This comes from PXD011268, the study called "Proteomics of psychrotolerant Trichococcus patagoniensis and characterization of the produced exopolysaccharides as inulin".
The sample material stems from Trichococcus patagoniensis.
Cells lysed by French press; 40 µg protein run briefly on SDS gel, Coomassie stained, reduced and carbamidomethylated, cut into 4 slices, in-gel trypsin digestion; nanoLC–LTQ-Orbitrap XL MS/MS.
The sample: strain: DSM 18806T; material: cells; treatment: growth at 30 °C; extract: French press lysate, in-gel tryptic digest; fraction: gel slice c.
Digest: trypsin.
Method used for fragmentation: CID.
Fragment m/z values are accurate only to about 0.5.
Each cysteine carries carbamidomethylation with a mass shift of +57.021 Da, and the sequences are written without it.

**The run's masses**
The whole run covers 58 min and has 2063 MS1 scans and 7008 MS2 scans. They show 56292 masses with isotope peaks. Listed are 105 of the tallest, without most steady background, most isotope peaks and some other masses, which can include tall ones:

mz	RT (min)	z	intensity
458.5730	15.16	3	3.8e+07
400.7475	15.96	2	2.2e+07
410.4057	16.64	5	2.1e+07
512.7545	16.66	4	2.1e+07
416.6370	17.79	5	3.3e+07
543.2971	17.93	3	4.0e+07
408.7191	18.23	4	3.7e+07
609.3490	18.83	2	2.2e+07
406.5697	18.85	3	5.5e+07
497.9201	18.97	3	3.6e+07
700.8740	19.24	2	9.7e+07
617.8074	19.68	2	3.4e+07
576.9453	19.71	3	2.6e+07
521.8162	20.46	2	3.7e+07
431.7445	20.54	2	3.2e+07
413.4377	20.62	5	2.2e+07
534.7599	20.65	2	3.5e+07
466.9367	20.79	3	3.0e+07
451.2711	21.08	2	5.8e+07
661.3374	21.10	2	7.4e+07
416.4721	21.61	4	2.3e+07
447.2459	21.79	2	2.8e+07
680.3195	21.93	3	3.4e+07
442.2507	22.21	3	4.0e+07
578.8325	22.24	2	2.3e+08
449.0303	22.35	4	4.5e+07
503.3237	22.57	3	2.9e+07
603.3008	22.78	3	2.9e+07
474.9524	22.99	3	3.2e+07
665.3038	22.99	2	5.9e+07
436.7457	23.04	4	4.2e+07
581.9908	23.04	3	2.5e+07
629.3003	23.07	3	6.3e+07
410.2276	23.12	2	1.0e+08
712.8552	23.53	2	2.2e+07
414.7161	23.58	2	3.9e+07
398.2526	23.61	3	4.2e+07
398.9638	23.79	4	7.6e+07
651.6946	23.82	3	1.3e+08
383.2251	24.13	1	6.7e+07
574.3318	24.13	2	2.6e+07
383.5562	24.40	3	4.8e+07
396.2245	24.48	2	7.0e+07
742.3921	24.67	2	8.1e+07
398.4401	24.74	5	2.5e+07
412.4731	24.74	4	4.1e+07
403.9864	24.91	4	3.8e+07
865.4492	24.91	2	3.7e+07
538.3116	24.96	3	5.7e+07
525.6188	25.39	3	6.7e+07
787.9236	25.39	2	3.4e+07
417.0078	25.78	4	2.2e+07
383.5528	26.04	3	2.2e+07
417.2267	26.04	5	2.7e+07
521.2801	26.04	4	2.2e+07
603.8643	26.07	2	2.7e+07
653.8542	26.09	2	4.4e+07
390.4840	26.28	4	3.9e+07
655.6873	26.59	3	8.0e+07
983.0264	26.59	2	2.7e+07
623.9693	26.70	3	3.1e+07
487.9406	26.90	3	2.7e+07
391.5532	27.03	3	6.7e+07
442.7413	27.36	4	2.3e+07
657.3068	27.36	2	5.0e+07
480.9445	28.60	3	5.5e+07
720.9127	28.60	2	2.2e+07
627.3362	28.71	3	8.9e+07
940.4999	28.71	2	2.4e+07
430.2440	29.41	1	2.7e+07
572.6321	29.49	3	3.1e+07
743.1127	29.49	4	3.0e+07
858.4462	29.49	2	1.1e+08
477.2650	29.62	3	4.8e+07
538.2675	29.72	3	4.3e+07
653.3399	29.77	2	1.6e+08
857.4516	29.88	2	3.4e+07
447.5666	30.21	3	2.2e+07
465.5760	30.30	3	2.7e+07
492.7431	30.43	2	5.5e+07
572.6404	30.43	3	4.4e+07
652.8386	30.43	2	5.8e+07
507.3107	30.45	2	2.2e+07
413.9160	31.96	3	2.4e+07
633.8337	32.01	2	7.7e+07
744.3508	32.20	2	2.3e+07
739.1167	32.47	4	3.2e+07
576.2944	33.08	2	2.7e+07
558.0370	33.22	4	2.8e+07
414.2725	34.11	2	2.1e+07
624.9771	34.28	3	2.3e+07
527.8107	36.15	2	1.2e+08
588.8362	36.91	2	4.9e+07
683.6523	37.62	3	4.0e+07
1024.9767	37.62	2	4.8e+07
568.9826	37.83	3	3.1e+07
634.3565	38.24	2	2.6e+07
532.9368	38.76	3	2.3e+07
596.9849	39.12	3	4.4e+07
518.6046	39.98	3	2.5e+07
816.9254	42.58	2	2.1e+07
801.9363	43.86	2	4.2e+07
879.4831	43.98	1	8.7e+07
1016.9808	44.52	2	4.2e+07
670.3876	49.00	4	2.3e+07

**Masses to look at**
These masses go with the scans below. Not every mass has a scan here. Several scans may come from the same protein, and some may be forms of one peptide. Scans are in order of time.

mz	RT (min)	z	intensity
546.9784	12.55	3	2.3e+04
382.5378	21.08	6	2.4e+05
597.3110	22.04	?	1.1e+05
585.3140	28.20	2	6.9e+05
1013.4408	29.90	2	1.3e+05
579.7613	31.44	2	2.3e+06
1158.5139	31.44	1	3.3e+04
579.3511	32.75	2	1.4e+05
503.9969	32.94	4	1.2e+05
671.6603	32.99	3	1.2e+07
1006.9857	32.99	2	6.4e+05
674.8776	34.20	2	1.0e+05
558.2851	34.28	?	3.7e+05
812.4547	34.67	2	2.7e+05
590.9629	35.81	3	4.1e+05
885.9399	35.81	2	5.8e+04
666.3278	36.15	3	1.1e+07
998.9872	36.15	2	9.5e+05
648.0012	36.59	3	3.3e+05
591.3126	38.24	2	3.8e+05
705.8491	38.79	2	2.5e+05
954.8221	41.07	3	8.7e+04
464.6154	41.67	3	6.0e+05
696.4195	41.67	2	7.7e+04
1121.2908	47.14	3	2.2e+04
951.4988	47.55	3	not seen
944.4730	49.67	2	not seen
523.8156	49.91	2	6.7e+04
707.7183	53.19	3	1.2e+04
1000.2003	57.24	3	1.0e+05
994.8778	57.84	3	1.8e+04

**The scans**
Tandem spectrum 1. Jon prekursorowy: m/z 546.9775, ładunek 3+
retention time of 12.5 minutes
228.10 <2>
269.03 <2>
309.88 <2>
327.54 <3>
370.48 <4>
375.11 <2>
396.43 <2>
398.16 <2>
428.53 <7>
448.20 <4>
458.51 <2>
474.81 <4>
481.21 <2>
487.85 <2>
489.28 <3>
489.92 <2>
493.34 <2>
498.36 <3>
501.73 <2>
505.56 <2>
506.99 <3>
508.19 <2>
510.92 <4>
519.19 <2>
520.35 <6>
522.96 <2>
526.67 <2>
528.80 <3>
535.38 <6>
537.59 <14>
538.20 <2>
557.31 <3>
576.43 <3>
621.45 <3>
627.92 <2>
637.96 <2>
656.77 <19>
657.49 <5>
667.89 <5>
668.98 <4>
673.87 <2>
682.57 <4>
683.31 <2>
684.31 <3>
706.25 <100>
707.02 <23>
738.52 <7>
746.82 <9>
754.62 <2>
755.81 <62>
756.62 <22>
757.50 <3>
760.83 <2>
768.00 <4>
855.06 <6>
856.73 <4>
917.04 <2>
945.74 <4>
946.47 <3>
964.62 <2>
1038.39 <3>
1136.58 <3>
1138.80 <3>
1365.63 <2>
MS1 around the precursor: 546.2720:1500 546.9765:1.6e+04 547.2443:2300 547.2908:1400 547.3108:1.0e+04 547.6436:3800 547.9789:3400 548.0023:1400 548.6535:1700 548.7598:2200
Peptide candidates: {"KVVATREPGGSPIAEK": "99%"}
Fragment assignments: 228.10 is b2 | 398.16 is b4 | 557.31 is y5 | 621.45 is y12(2+) | 656.77 is y13(2+) | 682.57 is b14(2+) | 683.31 is y7-H2O | 684.31 is y7-NH3 | 706.25 is y14(2+) | 746.82 is b15(2+) or y15-H2O(2+) | 755.81 is y15(2+)

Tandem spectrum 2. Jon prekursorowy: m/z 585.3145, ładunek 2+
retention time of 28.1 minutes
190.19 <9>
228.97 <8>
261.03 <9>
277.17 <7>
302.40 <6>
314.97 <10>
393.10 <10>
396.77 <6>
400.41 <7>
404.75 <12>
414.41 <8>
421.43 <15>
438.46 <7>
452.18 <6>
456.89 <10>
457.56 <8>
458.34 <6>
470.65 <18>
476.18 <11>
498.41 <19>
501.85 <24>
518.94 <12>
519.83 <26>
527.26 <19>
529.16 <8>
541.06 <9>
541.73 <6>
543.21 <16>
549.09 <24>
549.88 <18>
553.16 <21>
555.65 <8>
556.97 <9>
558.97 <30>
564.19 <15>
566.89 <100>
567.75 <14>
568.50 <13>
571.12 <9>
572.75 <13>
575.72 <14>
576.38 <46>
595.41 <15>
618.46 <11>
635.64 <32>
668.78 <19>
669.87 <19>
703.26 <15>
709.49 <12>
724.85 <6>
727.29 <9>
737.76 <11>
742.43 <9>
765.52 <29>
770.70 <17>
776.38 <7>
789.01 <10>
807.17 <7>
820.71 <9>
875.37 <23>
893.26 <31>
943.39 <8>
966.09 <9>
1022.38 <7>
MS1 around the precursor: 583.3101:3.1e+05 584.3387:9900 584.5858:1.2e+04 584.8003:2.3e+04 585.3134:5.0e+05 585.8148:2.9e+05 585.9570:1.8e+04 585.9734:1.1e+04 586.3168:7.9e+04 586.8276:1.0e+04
Peptide candidates: {"IYGAFSVSTPK": "90%"}
Fragment assignments: 277.17 is b2 | 414.41 is y4-H2O | 438.46 is y9-H2O(2+) | 576.38 is parent-H2O(2+) | 618.46 is y6 | 765.52 is y7 | 893.26 is y9

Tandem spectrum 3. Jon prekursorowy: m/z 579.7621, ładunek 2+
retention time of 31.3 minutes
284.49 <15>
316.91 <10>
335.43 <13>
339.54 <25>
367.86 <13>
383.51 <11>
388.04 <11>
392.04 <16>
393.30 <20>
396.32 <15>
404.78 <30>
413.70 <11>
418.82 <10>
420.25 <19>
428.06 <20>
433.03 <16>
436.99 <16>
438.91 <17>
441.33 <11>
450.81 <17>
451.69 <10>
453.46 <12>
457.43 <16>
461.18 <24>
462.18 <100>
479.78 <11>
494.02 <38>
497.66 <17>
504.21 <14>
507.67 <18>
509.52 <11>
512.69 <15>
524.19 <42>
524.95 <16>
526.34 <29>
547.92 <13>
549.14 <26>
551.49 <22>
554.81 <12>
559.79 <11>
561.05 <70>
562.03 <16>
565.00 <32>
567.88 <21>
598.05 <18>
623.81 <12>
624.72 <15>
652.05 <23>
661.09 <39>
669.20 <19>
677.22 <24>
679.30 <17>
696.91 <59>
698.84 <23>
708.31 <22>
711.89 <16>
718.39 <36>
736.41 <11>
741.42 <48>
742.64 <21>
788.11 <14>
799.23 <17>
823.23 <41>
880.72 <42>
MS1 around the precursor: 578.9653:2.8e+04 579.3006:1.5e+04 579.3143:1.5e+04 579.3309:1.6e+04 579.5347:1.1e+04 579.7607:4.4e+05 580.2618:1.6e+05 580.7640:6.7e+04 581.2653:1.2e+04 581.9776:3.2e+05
Peptide candidates: {"DGYDFVPMSK": "99%"}
Fragment assignments: 433.03 is b4-H2O | 462.18 is y4 | 494.02 is y8(2+) | 561.05 is y5 | 562.03 is y5 iso1 | 598.05 is b5 | 696.91 is b6 | 708.31 is y6 | 823.23 is y7

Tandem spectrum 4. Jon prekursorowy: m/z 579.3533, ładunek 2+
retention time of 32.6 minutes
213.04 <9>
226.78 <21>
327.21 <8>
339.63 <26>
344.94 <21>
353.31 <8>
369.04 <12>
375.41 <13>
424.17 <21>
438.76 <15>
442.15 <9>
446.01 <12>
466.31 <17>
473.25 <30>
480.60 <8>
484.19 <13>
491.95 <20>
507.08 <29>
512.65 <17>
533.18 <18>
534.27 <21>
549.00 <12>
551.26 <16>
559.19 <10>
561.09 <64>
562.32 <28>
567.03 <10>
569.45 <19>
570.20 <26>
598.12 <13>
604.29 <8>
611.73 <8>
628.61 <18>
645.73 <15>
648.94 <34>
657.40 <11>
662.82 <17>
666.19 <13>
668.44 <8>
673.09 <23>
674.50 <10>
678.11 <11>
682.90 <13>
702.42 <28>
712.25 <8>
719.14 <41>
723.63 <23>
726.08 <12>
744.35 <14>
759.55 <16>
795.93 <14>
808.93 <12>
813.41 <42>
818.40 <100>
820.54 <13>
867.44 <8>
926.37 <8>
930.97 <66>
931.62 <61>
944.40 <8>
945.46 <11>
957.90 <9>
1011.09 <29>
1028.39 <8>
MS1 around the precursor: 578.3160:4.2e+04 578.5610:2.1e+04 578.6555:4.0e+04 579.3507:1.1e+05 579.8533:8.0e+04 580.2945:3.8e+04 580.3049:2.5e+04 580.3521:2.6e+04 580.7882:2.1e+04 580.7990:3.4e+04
Peptide candidates: {"IIIVNLM(+15.99)PTK": "75%"}
Fragment assignments: 226.78 is b2 | 327.21 is y3-H2O | 344.94 is y3 | 466.31 is y8(2+) | 491.95 is y4 | 570.20 is parent-H2O(2+) | 666.19 is b6 | 719.14 is y6 | 813.41 is b7 | 818.40 is y7 | 931.62 is y8

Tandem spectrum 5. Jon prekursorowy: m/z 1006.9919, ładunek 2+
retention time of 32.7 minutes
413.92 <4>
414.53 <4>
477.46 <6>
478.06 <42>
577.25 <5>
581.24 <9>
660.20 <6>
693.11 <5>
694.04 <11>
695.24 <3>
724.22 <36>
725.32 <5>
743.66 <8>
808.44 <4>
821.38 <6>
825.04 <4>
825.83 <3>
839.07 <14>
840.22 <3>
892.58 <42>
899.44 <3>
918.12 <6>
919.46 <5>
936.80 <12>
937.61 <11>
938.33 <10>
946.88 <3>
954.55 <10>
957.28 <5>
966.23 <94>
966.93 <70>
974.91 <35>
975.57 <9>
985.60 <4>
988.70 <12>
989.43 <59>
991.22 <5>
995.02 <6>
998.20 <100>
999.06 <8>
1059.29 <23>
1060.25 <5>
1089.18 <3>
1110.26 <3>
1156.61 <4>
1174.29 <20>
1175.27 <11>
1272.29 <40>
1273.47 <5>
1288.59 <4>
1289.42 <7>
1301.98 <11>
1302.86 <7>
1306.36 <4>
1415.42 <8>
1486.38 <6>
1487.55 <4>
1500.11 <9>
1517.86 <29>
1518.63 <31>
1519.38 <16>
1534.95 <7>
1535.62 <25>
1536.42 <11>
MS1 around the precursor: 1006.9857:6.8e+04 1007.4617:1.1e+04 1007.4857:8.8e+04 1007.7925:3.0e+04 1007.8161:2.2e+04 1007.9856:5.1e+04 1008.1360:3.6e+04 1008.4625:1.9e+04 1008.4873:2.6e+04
Peptide candidates: {"QTPAEALKDGYDFVPM(+15.99)SK": "99%"}
Fragment assignments: 478.06 is y4 | 577.25 is y5 | 581.24 is b6-NH3 | 693.11 is b7-H2O | 694.04 is b7-NH3 | 695.24 is b7-NH3 iso1 | 724.22 is y6 | 725.32 is y6 iso1 | 743.66 is y13(2+) | 839.07 is y7 | 840.22 is y7 iso1 | 892.58 is y16(2+) | 954.55 is b9 | 998.20 is parent-H2O(2+) | 1059.29 is y9 | 1060.25 is y9 iso1 | 1174.29 is y10 | 1175.27 is y10 iso1 | 1289.42 is b12 | 1415.42 is y12 | 1518.63 is b14-NH3 | 1535.62 is b14 | 1536.42 is b14 iso1

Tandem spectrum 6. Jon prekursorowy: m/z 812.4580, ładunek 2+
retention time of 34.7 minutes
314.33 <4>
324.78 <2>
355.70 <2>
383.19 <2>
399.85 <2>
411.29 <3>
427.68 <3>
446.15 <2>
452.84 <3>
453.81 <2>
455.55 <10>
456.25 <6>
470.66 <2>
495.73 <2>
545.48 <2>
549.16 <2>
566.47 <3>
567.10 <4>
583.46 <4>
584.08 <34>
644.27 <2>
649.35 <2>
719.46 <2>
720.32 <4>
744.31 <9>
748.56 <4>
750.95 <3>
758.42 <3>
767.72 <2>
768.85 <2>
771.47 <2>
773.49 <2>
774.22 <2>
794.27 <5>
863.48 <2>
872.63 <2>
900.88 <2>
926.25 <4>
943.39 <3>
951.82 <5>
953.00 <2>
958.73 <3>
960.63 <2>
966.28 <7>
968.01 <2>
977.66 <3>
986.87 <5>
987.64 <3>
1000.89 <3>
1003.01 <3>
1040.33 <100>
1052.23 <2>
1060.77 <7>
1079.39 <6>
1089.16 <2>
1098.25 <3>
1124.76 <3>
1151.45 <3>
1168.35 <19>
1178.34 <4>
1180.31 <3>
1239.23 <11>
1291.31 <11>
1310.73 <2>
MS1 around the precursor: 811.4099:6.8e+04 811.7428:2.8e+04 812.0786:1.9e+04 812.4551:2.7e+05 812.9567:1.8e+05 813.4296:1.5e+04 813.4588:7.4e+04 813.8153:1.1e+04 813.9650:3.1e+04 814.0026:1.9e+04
Peptide candidates: {"ALEAAQPGDIIVIDAK": "99%"}
Fragment assignments: 446.15 is y4 | 567.10 is b6-NH3 | 584.08 is b6 | 771.47 is y7 | 926.25 is y9-NH3 | 943.39 is y9 | 966.28 is b10 | 1040.33 is y10 | 1079.39 is b11 | 1151.45 is y11-NH3 | 1168.35 is y11 | 1178.34 is b12 | 1239.23 is y12 | 1291.31 is b13

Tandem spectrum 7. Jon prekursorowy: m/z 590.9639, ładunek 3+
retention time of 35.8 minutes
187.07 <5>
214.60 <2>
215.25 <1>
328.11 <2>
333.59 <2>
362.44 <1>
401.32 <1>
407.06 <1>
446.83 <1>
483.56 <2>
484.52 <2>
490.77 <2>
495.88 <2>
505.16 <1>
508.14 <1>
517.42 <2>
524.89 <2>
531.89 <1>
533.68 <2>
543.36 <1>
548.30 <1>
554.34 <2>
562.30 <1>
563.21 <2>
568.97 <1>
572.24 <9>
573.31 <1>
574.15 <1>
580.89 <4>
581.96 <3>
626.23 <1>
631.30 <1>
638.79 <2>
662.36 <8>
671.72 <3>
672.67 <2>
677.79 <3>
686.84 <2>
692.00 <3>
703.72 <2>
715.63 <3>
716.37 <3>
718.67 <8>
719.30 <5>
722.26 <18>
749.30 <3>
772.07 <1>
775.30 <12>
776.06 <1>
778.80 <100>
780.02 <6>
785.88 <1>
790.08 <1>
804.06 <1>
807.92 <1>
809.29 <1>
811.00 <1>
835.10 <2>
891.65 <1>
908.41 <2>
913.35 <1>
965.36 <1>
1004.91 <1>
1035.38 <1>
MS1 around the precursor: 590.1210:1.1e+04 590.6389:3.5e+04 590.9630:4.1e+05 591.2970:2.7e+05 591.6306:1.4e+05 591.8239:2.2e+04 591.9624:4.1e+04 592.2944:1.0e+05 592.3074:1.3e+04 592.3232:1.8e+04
Peptide candidates: {"TILADYMNIKQDSMK": "99%"}
Fragment assignments: 187.07 is a2 | 677.79 is y11-H2O(2+) | 686.84 is y11(2+) | 719.30 is y6-NH3 | 722.26 is y12(2+) | 778.80 is y13(2+)

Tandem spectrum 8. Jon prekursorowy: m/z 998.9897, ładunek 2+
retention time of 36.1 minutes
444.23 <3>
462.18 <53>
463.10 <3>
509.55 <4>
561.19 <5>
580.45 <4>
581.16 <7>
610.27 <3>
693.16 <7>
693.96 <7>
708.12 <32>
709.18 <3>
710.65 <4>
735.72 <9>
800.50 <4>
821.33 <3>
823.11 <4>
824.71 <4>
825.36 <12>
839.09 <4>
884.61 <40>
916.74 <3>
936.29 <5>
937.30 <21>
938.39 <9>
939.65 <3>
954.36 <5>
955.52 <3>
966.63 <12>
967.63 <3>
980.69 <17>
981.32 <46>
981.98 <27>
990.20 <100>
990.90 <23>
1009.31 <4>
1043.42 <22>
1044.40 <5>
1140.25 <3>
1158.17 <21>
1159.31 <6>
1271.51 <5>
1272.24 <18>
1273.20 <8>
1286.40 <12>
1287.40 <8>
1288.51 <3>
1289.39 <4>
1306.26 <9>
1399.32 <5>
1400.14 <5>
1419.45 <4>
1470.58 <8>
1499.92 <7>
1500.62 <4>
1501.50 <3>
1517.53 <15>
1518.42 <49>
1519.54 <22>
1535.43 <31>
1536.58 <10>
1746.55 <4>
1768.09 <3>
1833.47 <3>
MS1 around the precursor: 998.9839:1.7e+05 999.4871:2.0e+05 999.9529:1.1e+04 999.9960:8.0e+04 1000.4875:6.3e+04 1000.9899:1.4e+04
Relative to scan 5, this peptide measures about 16.00 Da lighter. Recurring here: that scan's b9, b12 and b14. Shifted by that mass: that scan's y4 to 462.18, y5 to 561.19, y6 to 708.12, y7 to 823.11, y9 to 1043.42.
Peptide candidates: {"QTPAEALKDGYDFVPMSK": "99%"}
Fragment assignments: 462.18 is y4 | 463.10 is y4 iso1 | 561.19 is y5 | 581.16 is b6-NH3 | 693.16 is b7-H2O | 708.12 is y6 | 709.18 is y6 iso1 | 735.72 is y13(2+) | 800.50 is y14(2+) | 821.33 is b8-H2O | 823.11 is y7 | 839.09 is b8 | 884.61 is y16(2+) | 936.29 is b9-H2O | 937.30 is b9-NH3 | 938.39 is b9-NH3 iso1 | 954.36 is b9 | 955.52 is b9 iso1 | 990.20 is parent-H2O(2+) | 990.90 is parent-NH3(2+) | 1043.42 is y9 | 1044.40 is y9 iso1 | 1140.25 is y10-H2O | 1158.17 is y10 | 1159.31 is y10 iso1 | 1271.51 is b12-H2O | 1272.24 is b12-NH3 | 1273.20 is b12-NH3 iso1 | 1286.40 is y11 | 1287.40 is y11 iso1 | 1289.39 is b12 | 1399.32 is y12 | 1400.14 is y12 iso1 | 1419.45 is b13-NH3 | 1470.58 is y13 | 1517.53 is b14-H2O | 1518.42 is b14-NH3 | 1519.54 is b14-NH3 iso1 | 1535.43 is b14 | 1536.58 is b14 iso1 | 1746.55 is b16-NH3

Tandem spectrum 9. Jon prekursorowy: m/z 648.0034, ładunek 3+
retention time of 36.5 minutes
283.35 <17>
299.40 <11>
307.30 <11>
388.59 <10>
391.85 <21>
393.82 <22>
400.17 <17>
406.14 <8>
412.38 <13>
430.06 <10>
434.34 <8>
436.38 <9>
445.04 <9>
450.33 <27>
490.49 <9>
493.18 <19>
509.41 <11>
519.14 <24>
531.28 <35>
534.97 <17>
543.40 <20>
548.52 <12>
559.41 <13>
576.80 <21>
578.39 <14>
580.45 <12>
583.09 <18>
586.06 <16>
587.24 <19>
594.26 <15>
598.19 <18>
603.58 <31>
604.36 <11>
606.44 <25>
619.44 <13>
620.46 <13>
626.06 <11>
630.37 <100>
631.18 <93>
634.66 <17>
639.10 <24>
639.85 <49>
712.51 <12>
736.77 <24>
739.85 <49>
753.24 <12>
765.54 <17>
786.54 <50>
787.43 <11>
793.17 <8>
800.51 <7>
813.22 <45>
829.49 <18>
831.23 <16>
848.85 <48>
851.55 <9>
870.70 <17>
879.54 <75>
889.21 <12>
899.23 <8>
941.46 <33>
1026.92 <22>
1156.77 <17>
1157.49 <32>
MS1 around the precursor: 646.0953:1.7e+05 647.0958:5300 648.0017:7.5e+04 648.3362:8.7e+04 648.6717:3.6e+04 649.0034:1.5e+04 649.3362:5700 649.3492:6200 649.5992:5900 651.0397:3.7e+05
Peptide candidates: {"LADIGSDHAYLPCVLAAR": "90%"}
Fragment assignments: 393.82 is y7(2+) | 450.33 is y8(2+) | 548.52 is y15(3+) | 736.77 is y13(2+) | 765.54 is y14(2+) | 786.54 is y7 | 787.43 is y7 iso1 | 848.85 is b16(2+) | 879.54 is y16(2+)

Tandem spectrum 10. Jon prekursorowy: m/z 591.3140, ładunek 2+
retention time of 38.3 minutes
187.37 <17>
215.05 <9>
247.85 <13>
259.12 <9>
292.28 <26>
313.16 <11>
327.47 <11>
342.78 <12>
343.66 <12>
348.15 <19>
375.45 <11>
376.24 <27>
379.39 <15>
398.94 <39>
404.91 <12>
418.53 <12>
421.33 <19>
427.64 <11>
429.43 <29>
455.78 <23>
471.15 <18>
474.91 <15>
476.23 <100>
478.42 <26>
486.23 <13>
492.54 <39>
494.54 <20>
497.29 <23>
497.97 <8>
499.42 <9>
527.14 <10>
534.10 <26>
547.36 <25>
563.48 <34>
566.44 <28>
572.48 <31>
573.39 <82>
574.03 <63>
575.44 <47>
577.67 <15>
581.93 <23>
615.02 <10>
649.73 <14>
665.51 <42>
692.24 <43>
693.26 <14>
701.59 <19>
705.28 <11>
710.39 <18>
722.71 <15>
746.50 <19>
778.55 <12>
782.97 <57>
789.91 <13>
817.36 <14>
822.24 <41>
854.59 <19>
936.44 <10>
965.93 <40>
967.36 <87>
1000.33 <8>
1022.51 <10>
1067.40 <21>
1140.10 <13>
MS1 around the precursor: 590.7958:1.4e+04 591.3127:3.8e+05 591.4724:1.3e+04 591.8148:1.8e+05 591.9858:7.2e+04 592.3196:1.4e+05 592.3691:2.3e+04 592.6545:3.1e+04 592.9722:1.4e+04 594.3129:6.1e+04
Peptide candidates: no reliable match

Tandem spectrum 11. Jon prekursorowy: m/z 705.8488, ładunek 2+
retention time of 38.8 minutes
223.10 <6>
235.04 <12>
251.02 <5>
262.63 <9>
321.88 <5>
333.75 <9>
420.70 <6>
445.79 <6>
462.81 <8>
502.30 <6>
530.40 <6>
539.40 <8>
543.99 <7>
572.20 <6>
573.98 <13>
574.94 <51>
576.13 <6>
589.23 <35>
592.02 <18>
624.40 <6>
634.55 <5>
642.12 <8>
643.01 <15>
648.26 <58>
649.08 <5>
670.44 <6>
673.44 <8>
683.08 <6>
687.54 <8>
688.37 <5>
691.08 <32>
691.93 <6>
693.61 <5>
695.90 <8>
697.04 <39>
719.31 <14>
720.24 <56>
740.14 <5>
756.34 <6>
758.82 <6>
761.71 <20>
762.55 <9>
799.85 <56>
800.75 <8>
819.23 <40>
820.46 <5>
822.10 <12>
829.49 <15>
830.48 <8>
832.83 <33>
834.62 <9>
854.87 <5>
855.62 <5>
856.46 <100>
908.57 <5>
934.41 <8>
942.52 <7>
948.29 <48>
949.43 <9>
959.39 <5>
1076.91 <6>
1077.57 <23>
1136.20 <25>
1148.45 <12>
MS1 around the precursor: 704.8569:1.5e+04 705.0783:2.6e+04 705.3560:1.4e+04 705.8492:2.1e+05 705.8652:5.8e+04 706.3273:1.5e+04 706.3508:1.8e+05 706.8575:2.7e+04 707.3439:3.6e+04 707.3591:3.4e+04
Peptide candidates: unassigned

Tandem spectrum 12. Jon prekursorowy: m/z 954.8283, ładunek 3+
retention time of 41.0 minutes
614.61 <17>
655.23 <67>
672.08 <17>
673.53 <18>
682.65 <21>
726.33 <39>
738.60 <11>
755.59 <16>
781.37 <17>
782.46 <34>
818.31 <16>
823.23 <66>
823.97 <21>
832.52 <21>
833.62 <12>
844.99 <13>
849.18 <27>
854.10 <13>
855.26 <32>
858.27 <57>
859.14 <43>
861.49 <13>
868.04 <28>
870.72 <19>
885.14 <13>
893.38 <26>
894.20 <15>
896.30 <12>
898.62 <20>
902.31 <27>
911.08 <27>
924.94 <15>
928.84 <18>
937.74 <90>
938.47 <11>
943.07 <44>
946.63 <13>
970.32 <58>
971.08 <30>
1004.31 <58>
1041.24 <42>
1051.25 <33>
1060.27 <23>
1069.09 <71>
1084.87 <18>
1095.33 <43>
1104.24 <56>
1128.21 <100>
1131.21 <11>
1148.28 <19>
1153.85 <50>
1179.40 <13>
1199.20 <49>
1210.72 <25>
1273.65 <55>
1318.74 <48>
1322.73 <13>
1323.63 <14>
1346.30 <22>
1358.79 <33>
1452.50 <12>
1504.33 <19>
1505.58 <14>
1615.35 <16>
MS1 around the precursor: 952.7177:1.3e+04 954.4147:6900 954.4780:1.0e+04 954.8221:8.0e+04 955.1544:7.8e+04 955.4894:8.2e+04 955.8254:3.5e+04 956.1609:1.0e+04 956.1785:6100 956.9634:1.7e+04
Peptide candidates: {"PESELLNDHLPIGTFASADEAPAVAVAK": "99%"}
Fragment assignments: 655.23 is y7 | 673.53 is y14(2+) | 726.33 is y8 | 823.23 is b15-H2O(2+) | 832.52 is b15(2+) | 855.26 is y9 | 858.27 is y18(2+) | 868.04 is b16(2+) | 902.31 is b17-H2O(2+) | 946.63 is b18(2+) | 970.32 is y10 | 1004.31 is b19(2+) | 1041.24 is y11 | 1069.09 is b20(2+) | 1095.33 is b21-H2O(2+) | 1104.24 is b21(2+) | 1128.21 is y12 | 1148.28 is b10 | 1153.85 is y23(2+) | 1179.40 is b23-H2O(2+) | 1199.20 is y13 | 1210.72 is y24(2+) | 1273.65 is b25(2+) | 1318.74 is y26(2+) | 1346.30 is y14 | 1358.79 is b27(2+)

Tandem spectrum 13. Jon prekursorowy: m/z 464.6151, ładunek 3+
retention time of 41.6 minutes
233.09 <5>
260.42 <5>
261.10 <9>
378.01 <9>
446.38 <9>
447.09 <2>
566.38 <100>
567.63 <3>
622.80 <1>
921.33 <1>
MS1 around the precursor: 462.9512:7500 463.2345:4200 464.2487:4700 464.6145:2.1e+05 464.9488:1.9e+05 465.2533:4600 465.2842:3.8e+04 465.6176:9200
Peptide candidates: {"FLPLYGLALKEK": "90%"}
Fragment assignments: 233.09 is a2 | 261.10 is b2 | 378.01 is y10(3+) | 566.38 is y10(2+)

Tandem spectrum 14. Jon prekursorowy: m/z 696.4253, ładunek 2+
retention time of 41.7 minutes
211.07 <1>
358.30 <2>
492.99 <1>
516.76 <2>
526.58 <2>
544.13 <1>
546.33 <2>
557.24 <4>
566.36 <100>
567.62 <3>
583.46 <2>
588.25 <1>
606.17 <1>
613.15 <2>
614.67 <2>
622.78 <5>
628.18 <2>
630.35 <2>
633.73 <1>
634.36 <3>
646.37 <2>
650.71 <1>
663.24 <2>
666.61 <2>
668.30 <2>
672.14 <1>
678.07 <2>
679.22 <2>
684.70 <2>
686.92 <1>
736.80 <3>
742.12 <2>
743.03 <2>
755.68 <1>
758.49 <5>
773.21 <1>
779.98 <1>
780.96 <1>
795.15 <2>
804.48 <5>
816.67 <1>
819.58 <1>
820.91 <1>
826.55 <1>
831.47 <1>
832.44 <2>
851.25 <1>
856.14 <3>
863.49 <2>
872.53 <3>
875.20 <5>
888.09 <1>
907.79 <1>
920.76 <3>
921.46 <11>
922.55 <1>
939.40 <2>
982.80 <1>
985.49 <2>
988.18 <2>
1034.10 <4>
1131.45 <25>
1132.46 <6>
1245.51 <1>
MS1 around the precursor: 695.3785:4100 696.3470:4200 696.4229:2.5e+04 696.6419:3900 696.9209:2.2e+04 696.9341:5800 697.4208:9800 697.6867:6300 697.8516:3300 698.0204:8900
Peptide candidates: {"FLPLYGLALKEK": "99%"}
Fragment assignments: 566.36 is y10(2+) | 622.78 is y11(2+) | 634.36 is b5 | 758.49 is y7 | 804.48 is b7 | 921.46 is y8 | 922.55 is y8 iso1 | 1131.45 is y10 | 1132.46 is y10 iso1

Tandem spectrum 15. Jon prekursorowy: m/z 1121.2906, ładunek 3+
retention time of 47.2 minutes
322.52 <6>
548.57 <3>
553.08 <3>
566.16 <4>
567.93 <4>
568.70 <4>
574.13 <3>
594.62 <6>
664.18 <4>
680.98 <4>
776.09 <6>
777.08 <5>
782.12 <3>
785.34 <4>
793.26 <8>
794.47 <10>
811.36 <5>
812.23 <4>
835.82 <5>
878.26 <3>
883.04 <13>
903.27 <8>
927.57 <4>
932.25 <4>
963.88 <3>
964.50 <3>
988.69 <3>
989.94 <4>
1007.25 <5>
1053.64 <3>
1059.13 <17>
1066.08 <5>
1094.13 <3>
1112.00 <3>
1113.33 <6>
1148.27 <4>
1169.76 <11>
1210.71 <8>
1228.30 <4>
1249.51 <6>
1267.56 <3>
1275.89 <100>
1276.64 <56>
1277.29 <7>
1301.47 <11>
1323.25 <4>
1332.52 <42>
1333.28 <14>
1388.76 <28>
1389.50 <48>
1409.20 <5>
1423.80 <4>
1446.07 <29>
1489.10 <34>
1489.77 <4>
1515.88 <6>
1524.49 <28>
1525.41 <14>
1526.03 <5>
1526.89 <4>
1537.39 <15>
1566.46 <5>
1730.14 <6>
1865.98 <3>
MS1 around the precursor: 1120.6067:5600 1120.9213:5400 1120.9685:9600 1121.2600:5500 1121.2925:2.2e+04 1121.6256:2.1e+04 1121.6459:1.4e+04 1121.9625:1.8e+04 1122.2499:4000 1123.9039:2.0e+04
Peptide candidates: {"NAQASILLPDDFVIVREEKVPIQLAPSEIR at M+1": "90%"}
Fragment assignments: 785.34 is y7 | 794.47 is b8-NH3 | 811.36 is b8 | 883.04 is y15(2+) | 1169.76 is y20(2+) | 1275.89 is y22(2+) | 1323.25 is y23-H2O(2+) | 1332.52 is y23(2+) | 1388.76 is y24(2+) | 1489.10 is y26(2+) | 1524.49 is y27(2+) | 1537.39 is b28(2+)

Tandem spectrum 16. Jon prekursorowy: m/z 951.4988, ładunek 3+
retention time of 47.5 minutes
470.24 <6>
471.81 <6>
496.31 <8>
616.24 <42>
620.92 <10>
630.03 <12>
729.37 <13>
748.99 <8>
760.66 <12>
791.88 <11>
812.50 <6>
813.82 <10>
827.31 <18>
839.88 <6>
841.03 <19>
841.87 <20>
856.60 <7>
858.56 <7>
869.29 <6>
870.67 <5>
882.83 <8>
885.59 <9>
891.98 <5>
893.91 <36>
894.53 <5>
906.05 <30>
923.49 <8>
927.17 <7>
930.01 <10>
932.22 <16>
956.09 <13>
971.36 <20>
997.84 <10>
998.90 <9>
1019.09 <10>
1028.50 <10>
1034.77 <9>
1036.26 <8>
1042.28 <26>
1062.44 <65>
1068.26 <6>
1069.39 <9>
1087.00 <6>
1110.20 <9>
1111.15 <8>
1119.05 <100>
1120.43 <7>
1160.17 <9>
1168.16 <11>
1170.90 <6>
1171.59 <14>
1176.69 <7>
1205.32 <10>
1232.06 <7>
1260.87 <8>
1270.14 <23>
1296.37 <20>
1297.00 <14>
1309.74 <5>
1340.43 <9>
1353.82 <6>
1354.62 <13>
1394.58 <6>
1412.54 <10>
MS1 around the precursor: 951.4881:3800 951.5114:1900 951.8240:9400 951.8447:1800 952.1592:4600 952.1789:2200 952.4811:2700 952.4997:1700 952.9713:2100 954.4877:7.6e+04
Peptide candidates: {"LAEEARAEEKLAEAAVEAIEIPEENK": "90%"}
Fragment assignments: 616.24 is y5 | 620.92 is b11(2+) | 729.37 is y6 | 791.88 is b15(2+) | 841.87 is b16(2+) | 906.05 is b17(2+) | 971.36 is y8 | 997.84 is b19(2+) | 1042.28 is y9 | 1062.44 is b20(2+) | 1110.20 is b21-H2O(2+) | 1119.05 is b21(2+) | 1171.59 is y10 | 1232.06 is b23(2+) | 1270.14 is y23(2+) | 1297.00 is b24(2+) | 1353.82 is b25(2+) | 1394.58 is y13-H2O | 1412.54 is y13

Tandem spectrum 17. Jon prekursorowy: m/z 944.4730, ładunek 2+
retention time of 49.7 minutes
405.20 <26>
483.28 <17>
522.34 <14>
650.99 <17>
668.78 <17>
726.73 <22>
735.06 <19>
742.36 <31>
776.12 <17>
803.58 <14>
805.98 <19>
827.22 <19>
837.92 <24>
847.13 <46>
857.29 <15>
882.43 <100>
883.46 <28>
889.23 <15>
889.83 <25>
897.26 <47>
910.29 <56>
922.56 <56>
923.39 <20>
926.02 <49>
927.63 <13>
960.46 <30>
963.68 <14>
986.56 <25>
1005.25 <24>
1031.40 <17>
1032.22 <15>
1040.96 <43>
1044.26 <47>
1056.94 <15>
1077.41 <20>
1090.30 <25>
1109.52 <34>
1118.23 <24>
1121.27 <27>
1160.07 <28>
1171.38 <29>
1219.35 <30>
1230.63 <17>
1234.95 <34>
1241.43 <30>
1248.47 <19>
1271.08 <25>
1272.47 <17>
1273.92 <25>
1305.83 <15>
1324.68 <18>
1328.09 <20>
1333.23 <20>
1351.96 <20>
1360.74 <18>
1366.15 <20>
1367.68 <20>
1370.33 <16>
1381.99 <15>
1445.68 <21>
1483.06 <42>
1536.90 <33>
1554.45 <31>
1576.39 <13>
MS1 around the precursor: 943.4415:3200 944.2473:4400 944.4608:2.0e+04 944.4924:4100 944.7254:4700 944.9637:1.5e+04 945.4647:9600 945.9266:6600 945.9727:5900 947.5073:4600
Peptide candidates: {"AYVTSFTSAIAEELEEK": "99%"}
Fragment assignments: 405.20 is y3 | 650.99 is b6-H2O | 776.12 is y6 | 827.22 is y15(2+) | 847.13 is y7 | 857.29 is b8 | 910.29 is b9-H2O | 960.46 is y8 | 1031.40 is y9 | 1118.23 is y10 | 1219.35 is y11 | 1241.43 is b12 | 1370.33 is b13 | 1554.45 is y14

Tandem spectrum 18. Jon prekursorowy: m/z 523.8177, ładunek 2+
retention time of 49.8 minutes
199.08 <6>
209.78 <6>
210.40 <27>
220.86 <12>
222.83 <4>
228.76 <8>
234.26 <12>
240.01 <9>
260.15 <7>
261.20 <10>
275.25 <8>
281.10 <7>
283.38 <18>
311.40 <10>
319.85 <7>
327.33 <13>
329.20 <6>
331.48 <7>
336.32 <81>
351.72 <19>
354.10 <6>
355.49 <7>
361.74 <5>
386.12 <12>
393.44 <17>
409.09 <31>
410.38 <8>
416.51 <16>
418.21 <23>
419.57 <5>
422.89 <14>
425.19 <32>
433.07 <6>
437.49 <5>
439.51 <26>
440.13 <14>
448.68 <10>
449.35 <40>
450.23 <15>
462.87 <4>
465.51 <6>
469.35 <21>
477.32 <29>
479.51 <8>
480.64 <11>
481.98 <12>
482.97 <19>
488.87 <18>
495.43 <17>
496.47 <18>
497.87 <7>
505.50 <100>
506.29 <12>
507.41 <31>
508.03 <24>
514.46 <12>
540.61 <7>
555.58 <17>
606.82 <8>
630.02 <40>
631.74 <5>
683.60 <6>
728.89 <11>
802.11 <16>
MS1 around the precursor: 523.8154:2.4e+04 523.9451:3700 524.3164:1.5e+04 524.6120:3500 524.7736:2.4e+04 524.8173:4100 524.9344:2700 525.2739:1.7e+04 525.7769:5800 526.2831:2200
Peptide candidates: unknown

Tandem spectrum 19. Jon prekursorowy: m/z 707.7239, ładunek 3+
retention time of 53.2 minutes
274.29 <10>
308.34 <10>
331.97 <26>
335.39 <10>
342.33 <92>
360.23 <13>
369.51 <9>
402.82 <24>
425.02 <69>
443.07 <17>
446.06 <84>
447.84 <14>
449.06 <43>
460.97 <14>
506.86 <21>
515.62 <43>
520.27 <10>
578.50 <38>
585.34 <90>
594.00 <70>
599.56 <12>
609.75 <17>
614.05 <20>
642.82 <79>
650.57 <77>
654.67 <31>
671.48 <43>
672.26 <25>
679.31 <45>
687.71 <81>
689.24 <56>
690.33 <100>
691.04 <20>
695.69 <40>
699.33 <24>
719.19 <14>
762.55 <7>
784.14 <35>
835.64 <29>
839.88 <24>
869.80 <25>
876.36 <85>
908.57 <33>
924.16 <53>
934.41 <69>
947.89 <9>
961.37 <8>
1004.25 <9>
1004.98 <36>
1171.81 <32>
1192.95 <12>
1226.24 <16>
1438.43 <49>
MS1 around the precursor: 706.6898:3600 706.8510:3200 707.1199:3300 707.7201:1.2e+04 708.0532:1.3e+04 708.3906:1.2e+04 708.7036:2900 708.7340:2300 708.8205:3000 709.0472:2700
Peptide candidates: {"ILDTLLLIGYVEKDEQMK": "55%"}
Fragment assignments: 335.39 is b6(2+) | 342.33 is b3 | 443.07 is b4 | 585.34 is y9(2+) | 594.00 is y15(3+) | 614.05 is y10(2+) | 650.57 is y5 | 839.88 is y14(2+) | 947.89 is y16(2+) | 1004.98 is y17(2+)

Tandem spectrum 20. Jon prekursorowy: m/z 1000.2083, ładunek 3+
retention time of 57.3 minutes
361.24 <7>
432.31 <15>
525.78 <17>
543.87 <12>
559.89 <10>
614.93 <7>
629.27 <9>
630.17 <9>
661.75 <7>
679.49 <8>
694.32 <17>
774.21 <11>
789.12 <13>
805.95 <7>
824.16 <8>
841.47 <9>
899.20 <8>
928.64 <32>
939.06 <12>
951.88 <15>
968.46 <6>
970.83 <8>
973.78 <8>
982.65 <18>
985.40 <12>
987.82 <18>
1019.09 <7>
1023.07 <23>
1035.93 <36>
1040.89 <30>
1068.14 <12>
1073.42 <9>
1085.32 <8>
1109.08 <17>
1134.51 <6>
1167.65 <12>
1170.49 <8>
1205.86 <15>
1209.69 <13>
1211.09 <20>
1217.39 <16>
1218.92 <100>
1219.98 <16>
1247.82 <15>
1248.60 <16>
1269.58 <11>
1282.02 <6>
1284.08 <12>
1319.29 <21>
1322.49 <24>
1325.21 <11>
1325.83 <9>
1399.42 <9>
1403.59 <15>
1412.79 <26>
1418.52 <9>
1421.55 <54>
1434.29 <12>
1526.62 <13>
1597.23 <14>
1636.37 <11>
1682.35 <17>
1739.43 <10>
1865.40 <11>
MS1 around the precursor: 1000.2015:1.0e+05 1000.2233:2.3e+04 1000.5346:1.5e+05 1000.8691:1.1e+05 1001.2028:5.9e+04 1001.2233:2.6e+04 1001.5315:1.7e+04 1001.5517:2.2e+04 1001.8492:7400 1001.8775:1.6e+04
Peptide candidates: {"FTVLTPVGLLPIAVSGADIDALM(+15.99)QGAADAR": "90%"}
Fragment assignments: 361.24 is y3 | 432.31 is y4 | 928.64 is b9 | 1035.93 is y21(2+) | 1134.51 is y11 | 1170.49 is y24(2+) | 1218.92 is y25(2+) | 1247.82 is y12 | 1248.60 is b25(2+) | 1269.58 is y26(2+) | 1284.08 is b26(2+) | 1412.79 is b29(2+)

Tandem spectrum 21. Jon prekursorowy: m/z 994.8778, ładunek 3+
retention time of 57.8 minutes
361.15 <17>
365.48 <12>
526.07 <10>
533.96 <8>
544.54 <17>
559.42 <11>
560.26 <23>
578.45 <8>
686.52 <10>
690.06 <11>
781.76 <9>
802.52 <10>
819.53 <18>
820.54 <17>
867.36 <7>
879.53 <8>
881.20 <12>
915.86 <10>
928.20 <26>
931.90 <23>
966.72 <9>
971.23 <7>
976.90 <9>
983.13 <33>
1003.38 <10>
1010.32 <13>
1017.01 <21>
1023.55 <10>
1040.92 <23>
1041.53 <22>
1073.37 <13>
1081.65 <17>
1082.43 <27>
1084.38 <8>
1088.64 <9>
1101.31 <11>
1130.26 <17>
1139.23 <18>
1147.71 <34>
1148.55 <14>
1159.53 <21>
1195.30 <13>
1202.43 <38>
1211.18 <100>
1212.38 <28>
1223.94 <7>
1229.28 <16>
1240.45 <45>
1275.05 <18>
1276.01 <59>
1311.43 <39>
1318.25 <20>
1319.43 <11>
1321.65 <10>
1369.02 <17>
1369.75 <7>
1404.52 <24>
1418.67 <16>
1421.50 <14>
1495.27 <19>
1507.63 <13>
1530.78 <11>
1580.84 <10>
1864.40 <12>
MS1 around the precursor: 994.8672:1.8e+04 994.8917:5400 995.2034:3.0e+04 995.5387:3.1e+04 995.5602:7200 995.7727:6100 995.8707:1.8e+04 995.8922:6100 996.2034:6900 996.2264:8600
Compared with scan 20, the neutral mass is about 15.99 Da lighter. The peaks in common include scan 20's y3. Moved by the same mass, divided by the ion's charge: scan 20's b25(2+) to 1240.45, b26(2+) to 1276.01, y25(2+) to 1211.18.
Peptide candidates: {"FTVLTPVGLLPIAVSGADIDALMQGAADAR": "90%"}
Fragment assignments: 361.15 is y3 | 560.26 is y6 | 781.76 is y16(2+) | 867.36 is b18-H2O(2+) | 971.23 is y20(2+) | 1003.38 is y10 | 1017.01 is b21-H2O(2+) | 1023.55 is b10-H2O | 1041.53 is b10 | 1082.43 is b22(2+) | 1084.38 is y22(2+) | 1139.23 is b23-H2O(2+) | 1147.71 is b23(2+) | 1211.18 is y25(2+) | 1223.94 is a12 | 1240.45 is b25(2+) | 1276.01 is b26(2+) | 1311.43 is b27(2+) | 1318.25 is y27(2+) | 1369.02 is b28(2+) | 1418.67 is y29(2+)

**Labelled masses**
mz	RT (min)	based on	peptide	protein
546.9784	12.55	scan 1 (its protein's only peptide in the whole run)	KVVATREPGGSPIAEK	tmk (rests on one peptide)
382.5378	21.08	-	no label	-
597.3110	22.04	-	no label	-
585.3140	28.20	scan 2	IYGAFSVSTPK	IclR family transcriptional regulator (A0A2T5IN09)
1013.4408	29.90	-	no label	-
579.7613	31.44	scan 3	DGYDFVPMSK	Carbon starvation protein CstA (A0A2T5I9I1)
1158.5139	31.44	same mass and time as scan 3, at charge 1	DGYDFVPMSK	Carbon starvation protein CstA (A0A2T5I9I1)
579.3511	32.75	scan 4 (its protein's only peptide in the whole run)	IIIVNLM(+15.99)PTK (uncertain)	metAA, if the peptide is right (rests on one peptide)
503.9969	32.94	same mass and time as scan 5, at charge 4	QTPAEALKDGYDFVPM(+15.99)SK	Carbon starvation protein CstA (A0A2T5I9I1)
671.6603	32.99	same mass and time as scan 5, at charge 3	QTPAEALKDGYDFVPM(+15.99)SK	Carbon starvation protein CstA (A0A2T5I9I1)
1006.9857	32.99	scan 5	QTPAEALKDGYDFVPM(+15.99)SK	Carbon starvation protein CstA (A0A2T5I9I1)
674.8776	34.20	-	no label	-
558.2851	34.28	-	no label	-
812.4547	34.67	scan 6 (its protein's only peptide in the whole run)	ALEAAQPGDIIVIDAK	Putative 4-hydroxy-4-methyl-2-oxoglutarate aldolase (A0A2T5INU6) (rests on one peptide)
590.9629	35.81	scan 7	TILADYMNIKQDSMK	Carbon starvation protein CstA (A0A2T5I9I1)
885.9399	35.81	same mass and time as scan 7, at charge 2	TILADYMNIKQDSMK	Carbon starvation protein CstA (A0A2T5I9I1)
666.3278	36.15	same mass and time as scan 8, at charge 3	QTPAEALKDGYDFVPMSK	Carbon starvation protein CstA (A0A2T5I9I1)
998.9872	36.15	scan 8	QTPAEALKDGYDFVPMSK	Carbon starvation protein CstA (A0A2T5I9I1)
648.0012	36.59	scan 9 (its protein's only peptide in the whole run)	LADIGSDHAYLPCVLAAR	tRNA (Adenine22-N1)-methyltransferase (A0A2T5ILM6) (rests on one peptide)
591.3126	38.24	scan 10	no label	-
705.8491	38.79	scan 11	no label	-
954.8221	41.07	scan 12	PESELLNDHLPIGTFASADEAPAVAVAK	Carbon starvation protein CstA (A0A2T5I9I1)
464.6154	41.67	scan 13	FLPLYGLALKEK	Type IV pilus assembly protein PilM (A0A2T5IQB4)
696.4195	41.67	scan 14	FLPLYGLALKEK	Type IV pilus assembly protein PilM (A0A2T5IQB4)
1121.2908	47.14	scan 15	NAQASILLPDDFVIVREEKVPIQLAPSEIR at M+1	Type IV pilus assembly protein PilM (A0A2T5IQB4)
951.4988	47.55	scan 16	LAEEARAEEKLAEAAVEAIEIPEENK	Cell division initiation protein (A0A2T5IR43)
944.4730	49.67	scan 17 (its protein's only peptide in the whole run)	AYVTSFTSAIAEELEEK	Ketoacyl reductase (A0A2T5IHJ4) (rests on one peptide)
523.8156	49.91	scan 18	no label	-
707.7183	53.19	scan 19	ILDTLLLIGYVEKDEQMK (uncertain)	IclR family transcriptional regulator (A0A2T5IN09), if the peptide is right
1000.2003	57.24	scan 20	FTVLTPVGLLPIAVSGADIDALM(+15.99)QGAADAR	pgi
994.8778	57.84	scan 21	FTVLTPVGLLPIAVSGADIDALMQGAADAR	pgi

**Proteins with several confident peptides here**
- Scans 3, 5, 7, 8 and 12: 4 peptides of Carbon starvation protein CstA (C8U37_12813, A0A2T5I9I1). These scans cover residues 33-50, 345-359 and 474-501 of its 501 residues.
- Scans 13, 14 and 15: 2 peptides of Type IV pilus assembly protein PilM (C8U37_102109, A0A2T5IQB4). These scans cover residues 69-98 and 305-316 of its 340 residues.